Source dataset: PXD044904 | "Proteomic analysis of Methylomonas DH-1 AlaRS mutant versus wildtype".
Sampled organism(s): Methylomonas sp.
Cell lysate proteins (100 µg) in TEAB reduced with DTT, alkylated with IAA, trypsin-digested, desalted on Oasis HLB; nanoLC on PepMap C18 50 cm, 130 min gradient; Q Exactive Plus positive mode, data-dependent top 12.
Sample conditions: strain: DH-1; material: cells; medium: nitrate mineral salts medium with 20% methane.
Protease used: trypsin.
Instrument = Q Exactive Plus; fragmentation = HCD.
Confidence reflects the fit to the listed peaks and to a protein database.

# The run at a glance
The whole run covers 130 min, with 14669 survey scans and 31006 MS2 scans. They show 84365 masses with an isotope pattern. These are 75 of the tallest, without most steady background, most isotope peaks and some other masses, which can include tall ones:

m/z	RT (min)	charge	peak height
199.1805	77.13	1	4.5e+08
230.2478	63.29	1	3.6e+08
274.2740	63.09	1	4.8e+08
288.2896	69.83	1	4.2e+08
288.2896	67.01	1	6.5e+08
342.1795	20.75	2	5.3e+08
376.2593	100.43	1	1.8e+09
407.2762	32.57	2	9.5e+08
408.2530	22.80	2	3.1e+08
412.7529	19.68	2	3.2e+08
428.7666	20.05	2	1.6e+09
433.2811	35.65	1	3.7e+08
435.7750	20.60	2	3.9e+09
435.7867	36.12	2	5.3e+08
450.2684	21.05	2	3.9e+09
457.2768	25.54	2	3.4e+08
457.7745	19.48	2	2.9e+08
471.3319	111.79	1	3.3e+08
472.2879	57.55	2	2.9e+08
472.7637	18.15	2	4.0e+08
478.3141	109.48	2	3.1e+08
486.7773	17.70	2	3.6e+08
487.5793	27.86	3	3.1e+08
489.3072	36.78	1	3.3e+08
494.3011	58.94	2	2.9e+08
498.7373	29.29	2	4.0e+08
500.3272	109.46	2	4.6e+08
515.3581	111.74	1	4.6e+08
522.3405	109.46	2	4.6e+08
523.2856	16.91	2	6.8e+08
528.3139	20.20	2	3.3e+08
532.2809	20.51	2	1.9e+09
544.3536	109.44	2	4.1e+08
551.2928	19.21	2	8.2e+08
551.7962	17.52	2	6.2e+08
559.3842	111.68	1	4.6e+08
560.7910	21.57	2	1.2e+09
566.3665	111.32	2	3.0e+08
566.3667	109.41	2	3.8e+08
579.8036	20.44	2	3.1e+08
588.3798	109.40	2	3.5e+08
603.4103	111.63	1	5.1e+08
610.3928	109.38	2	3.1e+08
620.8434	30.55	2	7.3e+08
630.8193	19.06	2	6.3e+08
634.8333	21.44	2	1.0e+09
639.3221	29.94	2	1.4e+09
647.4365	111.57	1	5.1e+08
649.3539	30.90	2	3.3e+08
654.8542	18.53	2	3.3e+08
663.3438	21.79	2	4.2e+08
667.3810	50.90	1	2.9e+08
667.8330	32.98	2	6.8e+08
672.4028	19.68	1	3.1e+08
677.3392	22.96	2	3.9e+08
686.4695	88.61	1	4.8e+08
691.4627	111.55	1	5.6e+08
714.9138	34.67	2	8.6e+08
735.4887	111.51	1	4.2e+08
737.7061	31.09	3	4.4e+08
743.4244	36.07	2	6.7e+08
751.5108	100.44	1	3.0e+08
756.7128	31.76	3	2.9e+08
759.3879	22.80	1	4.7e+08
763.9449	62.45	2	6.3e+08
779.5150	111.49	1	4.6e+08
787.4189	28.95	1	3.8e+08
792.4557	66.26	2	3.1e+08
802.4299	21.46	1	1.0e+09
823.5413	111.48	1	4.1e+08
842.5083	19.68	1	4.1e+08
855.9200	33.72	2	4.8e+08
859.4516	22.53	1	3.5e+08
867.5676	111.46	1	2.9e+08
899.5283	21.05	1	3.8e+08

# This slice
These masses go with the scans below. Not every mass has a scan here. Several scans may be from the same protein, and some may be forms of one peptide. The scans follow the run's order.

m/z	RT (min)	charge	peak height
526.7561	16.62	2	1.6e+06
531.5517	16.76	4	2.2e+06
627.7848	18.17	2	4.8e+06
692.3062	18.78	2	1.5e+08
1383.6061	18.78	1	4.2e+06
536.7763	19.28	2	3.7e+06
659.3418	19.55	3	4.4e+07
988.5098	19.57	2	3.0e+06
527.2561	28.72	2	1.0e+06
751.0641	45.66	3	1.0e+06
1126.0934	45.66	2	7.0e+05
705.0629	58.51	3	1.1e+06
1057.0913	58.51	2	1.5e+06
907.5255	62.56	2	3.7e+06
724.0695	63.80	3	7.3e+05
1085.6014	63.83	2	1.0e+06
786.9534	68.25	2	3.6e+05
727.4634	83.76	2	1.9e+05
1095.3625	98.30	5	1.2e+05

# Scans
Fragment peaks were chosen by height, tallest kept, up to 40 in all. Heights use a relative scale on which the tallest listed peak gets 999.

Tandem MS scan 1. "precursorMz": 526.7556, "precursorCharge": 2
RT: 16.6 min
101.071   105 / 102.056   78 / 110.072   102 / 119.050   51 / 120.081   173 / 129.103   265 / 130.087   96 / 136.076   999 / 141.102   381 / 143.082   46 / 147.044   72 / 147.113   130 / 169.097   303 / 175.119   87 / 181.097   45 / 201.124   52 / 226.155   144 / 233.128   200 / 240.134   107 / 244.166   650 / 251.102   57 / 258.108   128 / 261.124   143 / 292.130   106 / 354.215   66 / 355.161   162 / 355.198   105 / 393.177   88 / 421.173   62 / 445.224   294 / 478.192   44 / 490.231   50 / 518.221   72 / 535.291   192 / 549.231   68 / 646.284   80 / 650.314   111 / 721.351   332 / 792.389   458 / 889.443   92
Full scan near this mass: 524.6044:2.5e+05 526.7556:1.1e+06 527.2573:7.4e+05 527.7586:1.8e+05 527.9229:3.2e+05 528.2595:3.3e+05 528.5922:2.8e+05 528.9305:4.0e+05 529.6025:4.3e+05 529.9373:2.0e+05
Possible identities:
* YPAADYQPK: almost certain, 99%
Protein: Uncharacterized protein (A1356_07775, A0AA91DEA5, Methylomonas koyamae)
Annotated peaks:
immonium Q	101.071
y(1)-H2O	129.103
y(1)-NH3	130.087
immonium Y	136.076
int PA-CO	141.102
int AA	143.082
y(1)	147.113
int PA	169.097
y(2)-H2O	226.155
a(2)	233.128
int PAA	240.134
y(2)	244.166
int AAD	258.108
b(2)	261.124
int YQ	292.130
y(3)-H2O	354.215
int PAAD	355.161
y(3)-NH3	355.198
int AADY	421.173
y(8) 2+	445.224
int ADYQ	478.192
a(5)	490.231
b(5)	518.221
y(4)	535.291
int PAADYQ	646.284
y(5)	650.314
y(6)	721.351
y(7)	792.389
y(8)	889.443

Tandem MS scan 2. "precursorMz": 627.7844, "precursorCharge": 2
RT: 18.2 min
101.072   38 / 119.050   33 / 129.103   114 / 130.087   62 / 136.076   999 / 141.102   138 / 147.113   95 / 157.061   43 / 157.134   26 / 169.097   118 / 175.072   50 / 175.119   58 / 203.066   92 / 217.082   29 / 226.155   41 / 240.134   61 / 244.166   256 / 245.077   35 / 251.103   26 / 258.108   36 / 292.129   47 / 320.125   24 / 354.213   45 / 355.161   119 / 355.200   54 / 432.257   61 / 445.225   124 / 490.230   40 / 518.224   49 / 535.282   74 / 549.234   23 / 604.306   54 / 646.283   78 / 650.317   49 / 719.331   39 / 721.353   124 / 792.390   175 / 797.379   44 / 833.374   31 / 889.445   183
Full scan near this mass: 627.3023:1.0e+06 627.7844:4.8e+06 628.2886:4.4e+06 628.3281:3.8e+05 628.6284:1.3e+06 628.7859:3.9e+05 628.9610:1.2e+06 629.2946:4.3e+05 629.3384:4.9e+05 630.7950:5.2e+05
Relative to scan 1, this peptide measures about 202.06 Da heavier. Recurring here: that scan's y(1), y(2), y(4), y(5), y(6), y(7), y(8) and y(8) 2+.
Possible identities:
* SDYPAADYQPK: almost certain, 99%
Protein: Uncharacterized protein (A1356_07775, A0AA91DEA5, Methylomonas koyamae)
Annotated peaks:
immonium Q	101.072
y(1)-H2O	129.103
y(1)-NH3	130.087
immonium Y	136.076
int PA-CO	141.102
y(1)	147.113
int PA	169.097
a(2)	175.072
b(2)	203.066
y(2)-H2O	226.155
int PAA	240.134
y(2)	244.166
int AAD	258.108
int YQ	292.129
y(3)-H2O	354.213
int PAAD	355.161
y(3)-NH3	355.200
y(8) 2+	445.225
int PAADY	518.224
y(4)	535.282
int PAADYQ	646.283
y(5)	650.317
y(6)	721.353
y(7)	792.390
y(8)	889.445

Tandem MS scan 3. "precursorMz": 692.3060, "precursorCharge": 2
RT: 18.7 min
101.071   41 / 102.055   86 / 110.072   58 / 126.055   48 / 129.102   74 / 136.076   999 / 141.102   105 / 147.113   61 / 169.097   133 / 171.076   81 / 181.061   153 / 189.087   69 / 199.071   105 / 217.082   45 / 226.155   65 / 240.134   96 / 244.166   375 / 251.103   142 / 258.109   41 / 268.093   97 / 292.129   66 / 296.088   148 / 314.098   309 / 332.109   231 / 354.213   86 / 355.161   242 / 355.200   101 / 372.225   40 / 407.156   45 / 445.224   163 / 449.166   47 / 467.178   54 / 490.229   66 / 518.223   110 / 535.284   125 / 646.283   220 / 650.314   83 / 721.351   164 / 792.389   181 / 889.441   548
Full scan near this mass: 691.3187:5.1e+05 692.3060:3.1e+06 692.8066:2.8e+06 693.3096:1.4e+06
Compared with scan 2, the neutral mass is about 129.04 Da heavier. The peaks in common include that scan's y(1), y(2), y(4), y(5), y(6), y(7), y(8) and y(8) 2+. Moved by the same mass: that scan's b(2) to 332.109 (b(3) here).
Possible identities:
* ESDYPAADYQPK: almost certain, 99%
Protein: Uncharacterized protein (A1356_07775, A0AA91DEA5, Methylomonas koyamae)
Annotated peaks:
immonium Q	101.071
a(1)	102.055
y(1)-H2O	129.102
immonium Y	136.076
int PA-CO	141.102
y(1)	147.113
int PA	169.097
a(2)	189.087
b(2)-H2O	199.071
b(2)	217.082
y(2)-H2O	226.155
int PAA	240.134
y(2)	244.166
int AAD	258.109
int YQ	292.129
b(3)-H2O	314.098
b(3)	332.109
y(3)-H2O	354.213
int PAAD	355.161
y(3)-NH3	355.200
y(3)	372.225
int DYQ	407.156
y(8) 2+	445.224
int PAADY	518.223
y(4)	535.284
int PAADYQ	646.283
y(5)	650.314
y(6)	721.351
y(7)	792.389
y(8)	889.441

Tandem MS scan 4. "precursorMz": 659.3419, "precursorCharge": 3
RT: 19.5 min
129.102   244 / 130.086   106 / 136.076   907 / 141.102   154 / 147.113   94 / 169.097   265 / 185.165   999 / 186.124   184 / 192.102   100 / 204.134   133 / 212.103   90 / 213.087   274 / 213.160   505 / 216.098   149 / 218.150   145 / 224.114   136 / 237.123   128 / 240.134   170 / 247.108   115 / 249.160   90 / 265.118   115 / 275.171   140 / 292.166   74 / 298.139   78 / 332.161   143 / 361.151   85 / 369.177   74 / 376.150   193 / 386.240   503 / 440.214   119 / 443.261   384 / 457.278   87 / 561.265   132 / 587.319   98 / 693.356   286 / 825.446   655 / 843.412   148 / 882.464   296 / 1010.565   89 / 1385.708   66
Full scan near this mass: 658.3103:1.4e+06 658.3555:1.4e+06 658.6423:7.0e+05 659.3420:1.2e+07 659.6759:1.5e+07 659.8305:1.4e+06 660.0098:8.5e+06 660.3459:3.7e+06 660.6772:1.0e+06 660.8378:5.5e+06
Possible identities:
* VLYTNPDYK[Carbamidomethyl]PEAAAPAAK: about even, 55%
* VLYTNPDYKPE[Carbamidomethyl]AAAPAAK: less likely, 15%
The site of the modification is ambiguous.
Protein: Uncharacterized protein (A1356_07775, A0AA91DEA5, Methylomonas koyamae), if the peptide is right
Annotated peaks (first sequence):
y(1)-H2O	129.102
y(1)-NH3	130.086
immonium Y	136.076
int AP-CO	141.102
y(1)	147.113
int AP	169.097
a(2)	185.165
int NP	212.103
int PD	213.087
b(2)	213.160
int TN	216.098
y(2)	218.150
int YT-CO	237.123
int AAP	240.134
int YT-H2O	247.108
int YT	265.118
int PEA	298.139
int PEAA	369.177
int PDY	376.150
y(4)	386.240
int PEAAA	440.214
y(5)	457.278
int PDYK[Carbamidomethyl]	561.265
y(11) 2+	587.319
y(13) 2+	693.356
y(9)	825.446
y(10)	1010.565
y(13)	1385.708

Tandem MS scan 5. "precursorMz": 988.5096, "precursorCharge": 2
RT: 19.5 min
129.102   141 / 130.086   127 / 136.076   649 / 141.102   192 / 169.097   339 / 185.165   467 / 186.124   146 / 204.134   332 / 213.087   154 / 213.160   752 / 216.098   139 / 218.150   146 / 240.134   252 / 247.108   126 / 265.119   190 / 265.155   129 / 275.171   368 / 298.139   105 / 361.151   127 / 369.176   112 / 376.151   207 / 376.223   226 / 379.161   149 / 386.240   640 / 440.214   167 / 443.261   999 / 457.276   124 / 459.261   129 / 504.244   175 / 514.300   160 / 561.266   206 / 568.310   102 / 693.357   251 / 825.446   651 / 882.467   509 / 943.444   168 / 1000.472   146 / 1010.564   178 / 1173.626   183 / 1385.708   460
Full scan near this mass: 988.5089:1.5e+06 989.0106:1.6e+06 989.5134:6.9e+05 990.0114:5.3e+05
Possible identities:
* VLYTNPDYKPEAAAPAAK[Carbamidomethyl]: less likely, 25%
* VLYTNPDYKPE[Carbamidomethyl]AAAPAAK: less likely, 25%
* VLYTNPDYK[Carbamidomethyl]PEAAAPAAK: less likely, 15%
The site of the modification is ambiguous.
Protein: Uncharacterized protein (A1356_07775, A0AA91DEA5, Methylomonas koyamae), if the peptide is right
Annotated peaks (first sequence):
immonium Y	136.076
int AP-CO	141.102
int AP	169.097
a(2)	185.165
y(1)-H2O	186.124
y(1)	204.134
int PD	213.087
b(2)	213.160
int TN	216.098
int AAP	240.134
int YT-H2O	247.108
int YT	265.119
y(2)	275.171
int PEA	298.139
int YTN-H2O	361.151
int PEAA	369.176
int PDY	376.151
b(3)	376.223
int YTN	379.161
int PEAAA	440.214
y(4)	443.261
b(4)-H2O	459.261
int PDYK	504.244
y(5)	514.300
y(6)-NH3	568.310
y(13) 2+	693.357
y(9)	882.467
y(10)	1010.564
y(11)	1173.626
y(13)	1385.708

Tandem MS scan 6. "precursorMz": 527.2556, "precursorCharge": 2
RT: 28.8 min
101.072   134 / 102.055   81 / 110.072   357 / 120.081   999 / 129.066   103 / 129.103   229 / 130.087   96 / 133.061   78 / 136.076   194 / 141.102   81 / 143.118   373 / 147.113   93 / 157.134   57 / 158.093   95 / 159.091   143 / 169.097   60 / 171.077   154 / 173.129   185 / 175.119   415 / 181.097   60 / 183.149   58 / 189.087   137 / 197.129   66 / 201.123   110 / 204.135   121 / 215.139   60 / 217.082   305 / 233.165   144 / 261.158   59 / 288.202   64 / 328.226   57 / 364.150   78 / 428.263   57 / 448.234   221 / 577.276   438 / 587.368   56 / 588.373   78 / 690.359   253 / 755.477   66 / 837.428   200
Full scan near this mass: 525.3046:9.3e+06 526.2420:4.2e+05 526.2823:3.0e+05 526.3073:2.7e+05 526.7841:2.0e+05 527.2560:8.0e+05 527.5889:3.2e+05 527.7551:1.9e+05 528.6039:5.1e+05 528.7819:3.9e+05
Possible identities:
* TDFIEAMAR: almost certain, 99%
Protein: Chemotaxis protein CheW (A1507_10010, A0A177NJK4, Methylomonas koyamae)
Annotated peaks:
immonium E	102.055
immonium F	120.081
y(1)-NH3	158.093
y(1)	175.119
a(2)	189.087
b(2)	217.082
int FI-CO	233.165
int FI	261.158
b(3)	364.150
y(4)	448.234
y(5)	577.276
y(6)	690.359
y(7)	837.428

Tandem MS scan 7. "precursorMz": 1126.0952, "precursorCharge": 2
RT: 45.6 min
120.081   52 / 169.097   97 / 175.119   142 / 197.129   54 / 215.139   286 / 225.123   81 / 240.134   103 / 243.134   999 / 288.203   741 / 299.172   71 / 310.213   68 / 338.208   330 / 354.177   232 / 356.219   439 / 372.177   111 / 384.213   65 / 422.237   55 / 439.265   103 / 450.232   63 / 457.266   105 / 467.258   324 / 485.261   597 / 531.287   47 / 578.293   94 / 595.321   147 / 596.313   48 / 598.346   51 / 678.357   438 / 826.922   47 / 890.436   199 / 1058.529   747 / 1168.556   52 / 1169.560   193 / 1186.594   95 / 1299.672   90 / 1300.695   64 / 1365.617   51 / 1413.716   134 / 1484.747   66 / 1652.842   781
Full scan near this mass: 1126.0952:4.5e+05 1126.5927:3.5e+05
Possible identities:
* EILEIPAANIQPAPDFGADIR as its M+1 isotope: almost certain, 99%
Protein: Chemotaxis protein CheW (A1507_10010, A0A177NJK4, Methylomonas koyamae)
Annotated peaks:
immonium F	120.081
int PA	169.097
y(1)	175.119
a(2)	215.139
b(2)-H2O	225.123
int PAA	240.134
b(2)	243.134
y(2)	288.203
int ANI	299.172
b(3)-H2O	338.208
int PAAN	354.177
b(3)	356.219
a(4)	457.266
int PAANI	467.258
b(4)	485.261
y(5)	531.287
int PAANIQ	595.321
b(5)	598.346
y(6)	678.357
y(16) 2+	826.922
y(8)	890.436
y(10)	1058.529
y(11)-NH3	1169.560
y(11)	1186.594
y(12)	1299.672
y(13)	1413.716
y(14)	1484.747
y(16)	1652.842

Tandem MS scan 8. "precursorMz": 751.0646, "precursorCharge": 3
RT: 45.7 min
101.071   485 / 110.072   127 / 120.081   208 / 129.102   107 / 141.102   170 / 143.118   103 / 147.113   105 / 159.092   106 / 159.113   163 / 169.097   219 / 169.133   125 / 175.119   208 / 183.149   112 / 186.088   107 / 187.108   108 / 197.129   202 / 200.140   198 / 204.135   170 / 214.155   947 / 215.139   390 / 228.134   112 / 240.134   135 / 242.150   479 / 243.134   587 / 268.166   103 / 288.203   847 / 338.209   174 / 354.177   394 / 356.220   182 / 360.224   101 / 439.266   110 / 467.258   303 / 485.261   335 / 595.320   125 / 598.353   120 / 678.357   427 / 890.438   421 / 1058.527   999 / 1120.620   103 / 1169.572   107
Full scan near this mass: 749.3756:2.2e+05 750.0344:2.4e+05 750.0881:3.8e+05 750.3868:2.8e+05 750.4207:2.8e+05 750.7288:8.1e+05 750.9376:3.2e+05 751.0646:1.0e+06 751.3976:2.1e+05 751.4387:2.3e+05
Possible identities:
* EILEIPAANIQPAPDFGADIR as its M+1 isotope: highly likely, 90%
Protein: Chemotaxis protein CheW (A1507_10010, A0A177NJK4, Methylomonas koyamae)
Annotated peaks:
immonium Q	101.071
immonium F	120.081
int PA-CO	141.102
int PA	169.097
y(1)	175.119
int AN	186.088
int NI-CO	200.140
int IQ-CO	214.155
a(2)	215.139
int NI	228.134
int PAA	240.134
int IQ	242.150
b(2)	243.134
y(2)	288.203
b(3)-H2O	338.209
int PAAN	354.177
b(3)	356.220
int PAANI	467.258
b(4)	485.261
int PAANIQ	595.320
y(6)	678.357
y(8)	890.438
y(10)	1058.527

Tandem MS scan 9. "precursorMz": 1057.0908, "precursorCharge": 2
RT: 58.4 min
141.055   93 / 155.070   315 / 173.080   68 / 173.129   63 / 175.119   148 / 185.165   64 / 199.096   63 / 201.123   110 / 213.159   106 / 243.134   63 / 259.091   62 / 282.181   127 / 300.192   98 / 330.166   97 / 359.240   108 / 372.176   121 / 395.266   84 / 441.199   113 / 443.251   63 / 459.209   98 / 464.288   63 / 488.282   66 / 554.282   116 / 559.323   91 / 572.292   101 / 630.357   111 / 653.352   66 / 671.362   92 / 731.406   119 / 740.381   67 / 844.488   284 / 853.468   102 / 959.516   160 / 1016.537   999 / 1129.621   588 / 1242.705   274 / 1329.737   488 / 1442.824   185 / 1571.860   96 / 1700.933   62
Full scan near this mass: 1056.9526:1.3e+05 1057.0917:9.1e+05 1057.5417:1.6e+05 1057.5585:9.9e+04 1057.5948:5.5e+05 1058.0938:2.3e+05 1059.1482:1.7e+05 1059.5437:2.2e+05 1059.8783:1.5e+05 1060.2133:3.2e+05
Possible identities:
* VLSLEELSLLGDLTAAEALR: almost certain, 99%
Protein: Chemotaxis protein CheW (A1507_10010, A0A177NJK4, Methylomonas koyamae)
Annotated peaks:
int LS-CO	173.129
y(1)	175.119
a(2)	185.165
int LS	201.123
b(2)	213.159
int LE	243.134
int EE	259.091
b(3)-H2O	282.181
b(3)	300.192
int SLE	330.166
y(3)	359.240
int LEE	372.176
b(4)-H2O	395.266
int LSLE	443.251
int SLEE	459.209
y(4)	488.282
y(5)	559.323
y(6)	630.357
b(6)-H2O	653.352
b(6)	671.362
y(7)	731.406
y(8)	844.488
b(8)-H2O	853.468
y(9)	959.516
y(10)	1016.537
y(11)	1129.621
y(12)	1242.705
y(13)	1329.737
y(14)	1442.824
y(15)	1571.860

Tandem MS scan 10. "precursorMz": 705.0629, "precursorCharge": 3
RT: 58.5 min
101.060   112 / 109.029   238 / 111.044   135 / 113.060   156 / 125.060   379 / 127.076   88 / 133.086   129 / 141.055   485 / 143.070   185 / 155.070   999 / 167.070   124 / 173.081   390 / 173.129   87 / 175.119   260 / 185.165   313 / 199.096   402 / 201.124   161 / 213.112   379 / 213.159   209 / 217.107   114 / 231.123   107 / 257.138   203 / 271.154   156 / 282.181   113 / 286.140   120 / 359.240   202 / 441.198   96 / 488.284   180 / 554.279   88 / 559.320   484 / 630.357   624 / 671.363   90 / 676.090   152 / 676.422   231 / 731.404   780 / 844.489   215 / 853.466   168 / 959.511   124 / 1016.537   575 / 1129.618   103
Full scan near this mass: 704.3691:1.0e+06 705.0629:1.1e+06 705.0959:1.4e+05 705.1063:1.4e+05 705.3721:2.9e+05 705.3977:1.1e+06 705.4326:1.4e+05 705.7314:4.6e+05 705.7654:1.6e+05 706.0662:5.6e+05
Same neutral mass as scan 9, at another charge and at about the same time. The peaks in common include that scan's y(4), y(5), y(6), y(7), y(8), y(9), y(10) and y(11).
Possible identities:
* VLSLEELSLLGDLTAAEALR: almost certain, 99%
Protein: Chemotaxis protein CheW (A1507_10010, A0A177NJK4, Methylomonas koyamae)
Annotated peaks:
int LS-CO	173.129
y(1)	175.119
a(2)	185.165
int LS	201.124
b(2)	213.159
b(3)-H2O	282.181
int LGD	286.140
y(3)	359.240
y(4)	488.284
y(5)	559.320
y(6)	630.357
b(6)	671.363
y(7)	731.404
y(8)	844.489
b(8)-H2O	853.466
y(9)	959.511
y(10)	1016.537
y(11)	1129.618

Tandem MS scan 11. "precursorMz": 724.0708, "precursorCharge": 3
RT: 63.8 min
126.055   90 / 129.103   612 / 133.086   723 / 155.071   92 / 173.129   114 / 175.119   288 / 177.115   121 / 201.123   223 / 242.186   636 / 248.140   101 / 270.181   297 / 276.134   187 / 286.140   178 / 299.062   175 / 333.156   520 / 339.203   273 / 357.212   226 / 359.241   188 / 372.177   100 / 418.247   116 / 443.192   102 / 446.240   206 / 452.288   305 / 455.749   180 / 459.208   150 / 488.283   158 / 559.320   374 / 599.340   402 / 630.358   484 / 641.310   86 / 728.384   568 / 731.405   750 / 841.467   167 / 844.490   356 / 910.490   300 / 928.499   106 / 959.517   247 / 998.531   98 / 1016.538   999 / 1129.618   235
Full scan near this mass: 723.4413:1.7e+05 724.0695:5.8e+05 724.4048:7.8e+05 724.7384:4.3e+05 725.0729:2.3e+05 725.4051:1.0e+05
Against scan 9, the neutral mass is about 57.02 Da heavier. Recurring here: scan 9's y(4), y(5), y(6), y(7), y(8), y(9), y(10) and y(11). Moved by the same mass: that scan's b(2) to 270.181, b(3) to 357.212, b(6) to 728.384.
Possible identities:
* [Carbamidomethyl]-VLSLEELSLLGDLTAAEALR: more likely than not, 75%
Protein: Chemotaxis protein CheW (A1507_10010, A0A177NJK4, Methylomonas koyamae), if the peptide is right
Annotated peaks:
a(1)	129.103
int LS-CO	173.129
y(1)	175.119
int LS	201.123
a(2)	242.186
b(2)	270.181
int LGD	286.140
b(3)-H2O	339.203
b(3)	357.212
y(3)	359.241
int LEE	372.177
b(4)-H2O	452.288
int SLEE	459.208
y(4)	488.283
y(5)	559.320
b(5)	599.340
y(6)	630.358
b(6)	728.384
y(7)	731.405
b(7)	841.467
y(8)	844.490
b(8)-H2O	910.490
b(8)	928.499
y(9)	959.517
y(10)-H2O	998.531
y(10)	1016.538
y(11)	1129.618

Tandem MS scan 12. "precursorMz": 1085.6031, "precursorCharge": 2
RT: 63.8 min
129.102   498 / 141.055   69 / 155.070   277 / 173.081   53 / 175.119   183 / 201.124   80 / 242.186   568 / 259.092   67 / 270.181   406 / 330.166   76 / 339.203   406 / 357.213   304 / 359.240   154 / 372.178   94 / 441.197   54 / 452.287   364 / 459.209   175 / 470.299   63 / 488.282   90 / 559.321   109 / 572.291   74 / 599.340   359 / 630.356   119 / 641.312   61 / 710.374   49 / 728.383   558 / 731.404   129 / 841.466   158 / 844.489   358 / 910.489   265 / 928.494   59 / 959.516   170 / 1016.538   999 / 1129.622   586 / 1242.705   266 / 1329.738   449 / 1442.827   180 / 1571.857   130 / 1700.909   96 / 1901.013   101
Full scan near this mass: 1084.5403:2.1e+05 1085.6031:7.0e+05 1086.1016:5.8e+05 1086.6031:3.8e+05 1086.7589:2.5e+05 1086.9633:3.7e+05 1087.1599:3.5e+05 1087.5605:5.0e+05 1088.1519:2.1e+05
Against scan 9, this peptide measures about 57.02 Da heavier. Recurring here: that scan's y(8), y(9), y(10), y(11), y(12), y(13), y(14) and y(15). Shifted by that mass: that scan's b(2) to 270.181, b(3) to 357.213, b(6) to 728.383.
Possible identities:
* [Carbamidomethyl]-VLSLEELSLLGDLTAAEALR: more likely than not, 75%
Protein: Chemotaxis protein CheW (A1507_10010, A0A177NJK4, Methylomonas koyamae), if the peptide is right
Annotated peaks:
a(1)	129.102
y(1)	175.119
int LS	201.124
a(2)	242.186
int EE	259.092
b(2)	270.181
int SLE	330.166
b(3)-H2O	339.203
b(3)	357.213
y(3)	359.240
int LEE	372.178
b(4)-H2O	452.287
int SLEE	459.209
b(4)	470.299
y(4)	488.282
y(5)	559.321
b(5)	599.340
y(6)	630.356
b(6)-H2O	710.374
b(6)	728.383
y(7)	731.404
b(7)	841.466
y(8)	844.489
b(8)-H2O	910.489
b(8)	928.494
y(9)	959.516
y(10)	1016.538
y(11)	1129.622
y(12)	1242.705
y(13)	1329.738
y(14)	1442.827
y(15)	1571.857
y(16)	1700.909
y(18)	1901.013

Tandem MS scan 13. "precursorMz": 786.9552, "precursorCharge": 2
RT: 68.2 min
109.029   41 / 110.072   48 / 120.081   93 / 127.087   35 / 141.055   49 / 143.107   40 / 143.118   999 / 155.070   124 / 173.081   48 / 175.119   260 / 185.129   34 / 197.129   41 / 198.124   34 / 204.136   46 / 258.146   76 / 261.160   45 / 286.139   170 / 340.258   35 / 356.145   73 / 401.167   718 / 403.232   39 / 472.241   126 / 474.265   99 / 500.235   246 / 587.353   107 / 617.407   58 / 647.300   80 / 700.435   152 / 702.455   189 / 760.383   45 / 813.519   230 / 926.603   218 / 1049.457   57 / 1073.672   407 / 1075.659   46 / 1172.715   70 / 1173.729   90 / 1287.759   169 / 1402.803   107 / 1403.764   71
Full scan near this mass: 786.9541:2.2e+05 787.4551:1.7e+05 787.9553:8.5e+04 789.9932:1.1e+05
Possible identities:
* [Carbamidomethyl]-IDDVFIILLALDR: highly likely, 85%
Protein: Chemotaxis protein CheW (A1507_10010, A0A177NJK4, Methylomonas koyamae)
Annotated peaks:
immonium F	120.081
a(1)	143.118
y(1)	175.119
int LA	185.129
a(2)	258.146
int FI	261.160
b(2)	286.139
int IIL	340.258
b(3)	401.167
y(3)	403.232
a(4)	472.241
y(4)	474.265
b(4)	500.235
y(5)	587.353
b(5)	647.300
y(6)	700.435
b(6)	760.383
y(7)	813.519
y(8)	926.603
y(9)	1073.672
y(11)	1287.759
y(12)	1402.803

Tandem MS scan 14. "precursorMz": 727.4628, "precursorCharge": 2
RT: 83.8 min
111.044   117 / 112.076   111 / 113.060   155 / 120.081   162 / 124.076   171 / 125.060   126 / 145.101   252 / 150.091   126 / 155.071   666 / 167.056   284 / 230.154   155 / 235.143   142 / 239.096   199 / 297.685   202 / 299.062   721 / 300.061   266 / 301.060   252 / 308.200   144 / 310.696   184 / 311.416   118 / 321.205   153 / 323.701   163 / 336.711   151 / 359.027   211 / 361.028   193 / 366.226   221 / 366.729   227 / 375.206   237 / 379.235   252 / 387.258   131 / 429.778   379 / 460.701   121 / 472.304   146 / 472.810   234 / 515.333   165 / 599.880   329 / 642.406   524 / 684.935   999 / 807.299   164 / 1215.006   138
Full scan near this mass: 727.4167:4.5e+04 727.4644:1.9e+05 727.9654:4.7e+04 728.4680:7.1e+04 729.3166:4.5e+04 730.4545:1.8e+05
Possible identities: not identified

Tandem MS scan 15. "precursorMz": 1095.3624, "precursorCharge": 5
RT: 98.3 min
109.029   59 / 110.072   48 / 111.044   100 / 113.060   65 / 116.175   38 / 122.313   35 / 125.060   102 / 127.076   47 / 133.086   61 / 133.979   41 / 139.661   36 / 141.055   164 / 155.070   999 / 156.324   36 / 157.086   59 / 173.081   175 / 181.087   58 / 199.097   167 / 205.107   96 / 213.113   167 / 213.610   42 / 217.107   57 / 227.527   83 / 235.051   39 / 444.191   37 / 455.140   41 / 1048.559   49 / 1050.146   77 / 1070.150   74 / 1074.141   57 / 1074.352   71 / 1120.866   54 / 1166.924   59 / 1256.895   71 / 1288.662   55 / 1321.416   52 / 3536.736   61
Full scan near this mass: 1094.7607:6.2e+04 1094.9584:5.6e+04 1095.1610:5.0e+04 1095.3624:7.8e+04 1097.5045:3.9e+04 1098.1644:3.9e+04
Possible identities: unidentified

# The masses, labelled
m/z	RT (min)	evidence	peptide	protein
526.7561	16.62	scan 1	YPAADYQPK	Uncharacterized protein (A0AA91DEA5)
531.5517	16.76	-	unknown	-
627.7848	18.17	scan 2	SDYPAADYQPK	Uncharacterized protein (A0AA91DEA5)
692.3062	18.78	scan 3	ESDYPAADYQPK	Uncharacterized protein (A0AA91DEA5)
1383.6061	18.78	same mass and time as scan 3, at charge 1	ESDYPAADYQPK	Uncharacterized protein (A0AA91DEA5)
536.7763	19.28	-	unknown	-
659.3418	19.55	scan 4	VLYTNPDYK[Carbamidomethyl]PEAAAPAAK (uncertain)	Uncharacterized protein (A0AA91DEA5), if the peptide is right
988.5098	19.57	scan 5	VLYTNPDYKPEAAAPAAK[Carbamidomethyl] (only a guess)	Uncharacterized protein (A0AA91DEA5), if the peptide is right
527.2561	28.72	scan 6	TDFIEAMAR	Chemotaxis protein CheW (A0A177NJK4)
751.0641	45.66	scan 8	EILEIPAANIQPAPDFGADIR as its M+1 isotope	Chemotaxis protein CheW (A0A177NJK4)
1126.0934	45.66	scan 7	EILEIPAANIQPAPDFGADIR as its M+1 isotope	Chemotaxis protein CheW (A0A177NJK4)
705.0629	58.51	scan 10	VLSLEELSLLGDLTAAEALR	Chemotaxis protein CheW (A0A177NJK4)
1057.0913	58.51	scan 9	VLSLEELSLLGDLTAAEALR	Chemotaxis protein CheW (A0A177NJK4)
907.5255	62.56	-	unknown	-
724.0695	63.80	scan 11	[Carbamidomethyl]-VLSLEELSLLGDLTAAEALR (uncertain)	Chemotaxis protein CheW (A0A177NJK4), if the peptide is right
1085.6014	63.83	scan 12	[Carbamidomethyl]-VLSLEELSLLGDLTAAEALR (uncertain)	Chemotaxis protein CheW (A0A177NJK4), if the peptide is right
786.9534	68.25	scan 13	[Carbamidomethyl]-IDDVFIILLALDR	Chemotaxis protein CheW (A0A177NJK4)
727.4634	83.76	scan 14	unknown	-
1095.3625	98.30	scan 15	unknown	-

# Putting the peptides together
- Scans 1, 2 and 3: 3 peptides of Uncharacterized protein (A1356_07775, A0AA91DEA5, Methylomonas koyamae). These scans cover residues 10-21 of its 221 residues. Scans 4 and 5 may belong here too.
- Scans 6, 7, 8, 9, 10 and 13: 4 peptides of Chemotaxis protein CheW (A1507_10010, A0A177NJK4, Methylomonas koyamae). These scans cover residues 115-177 of its 182 residues. Scans 11 and 12 may belong here too.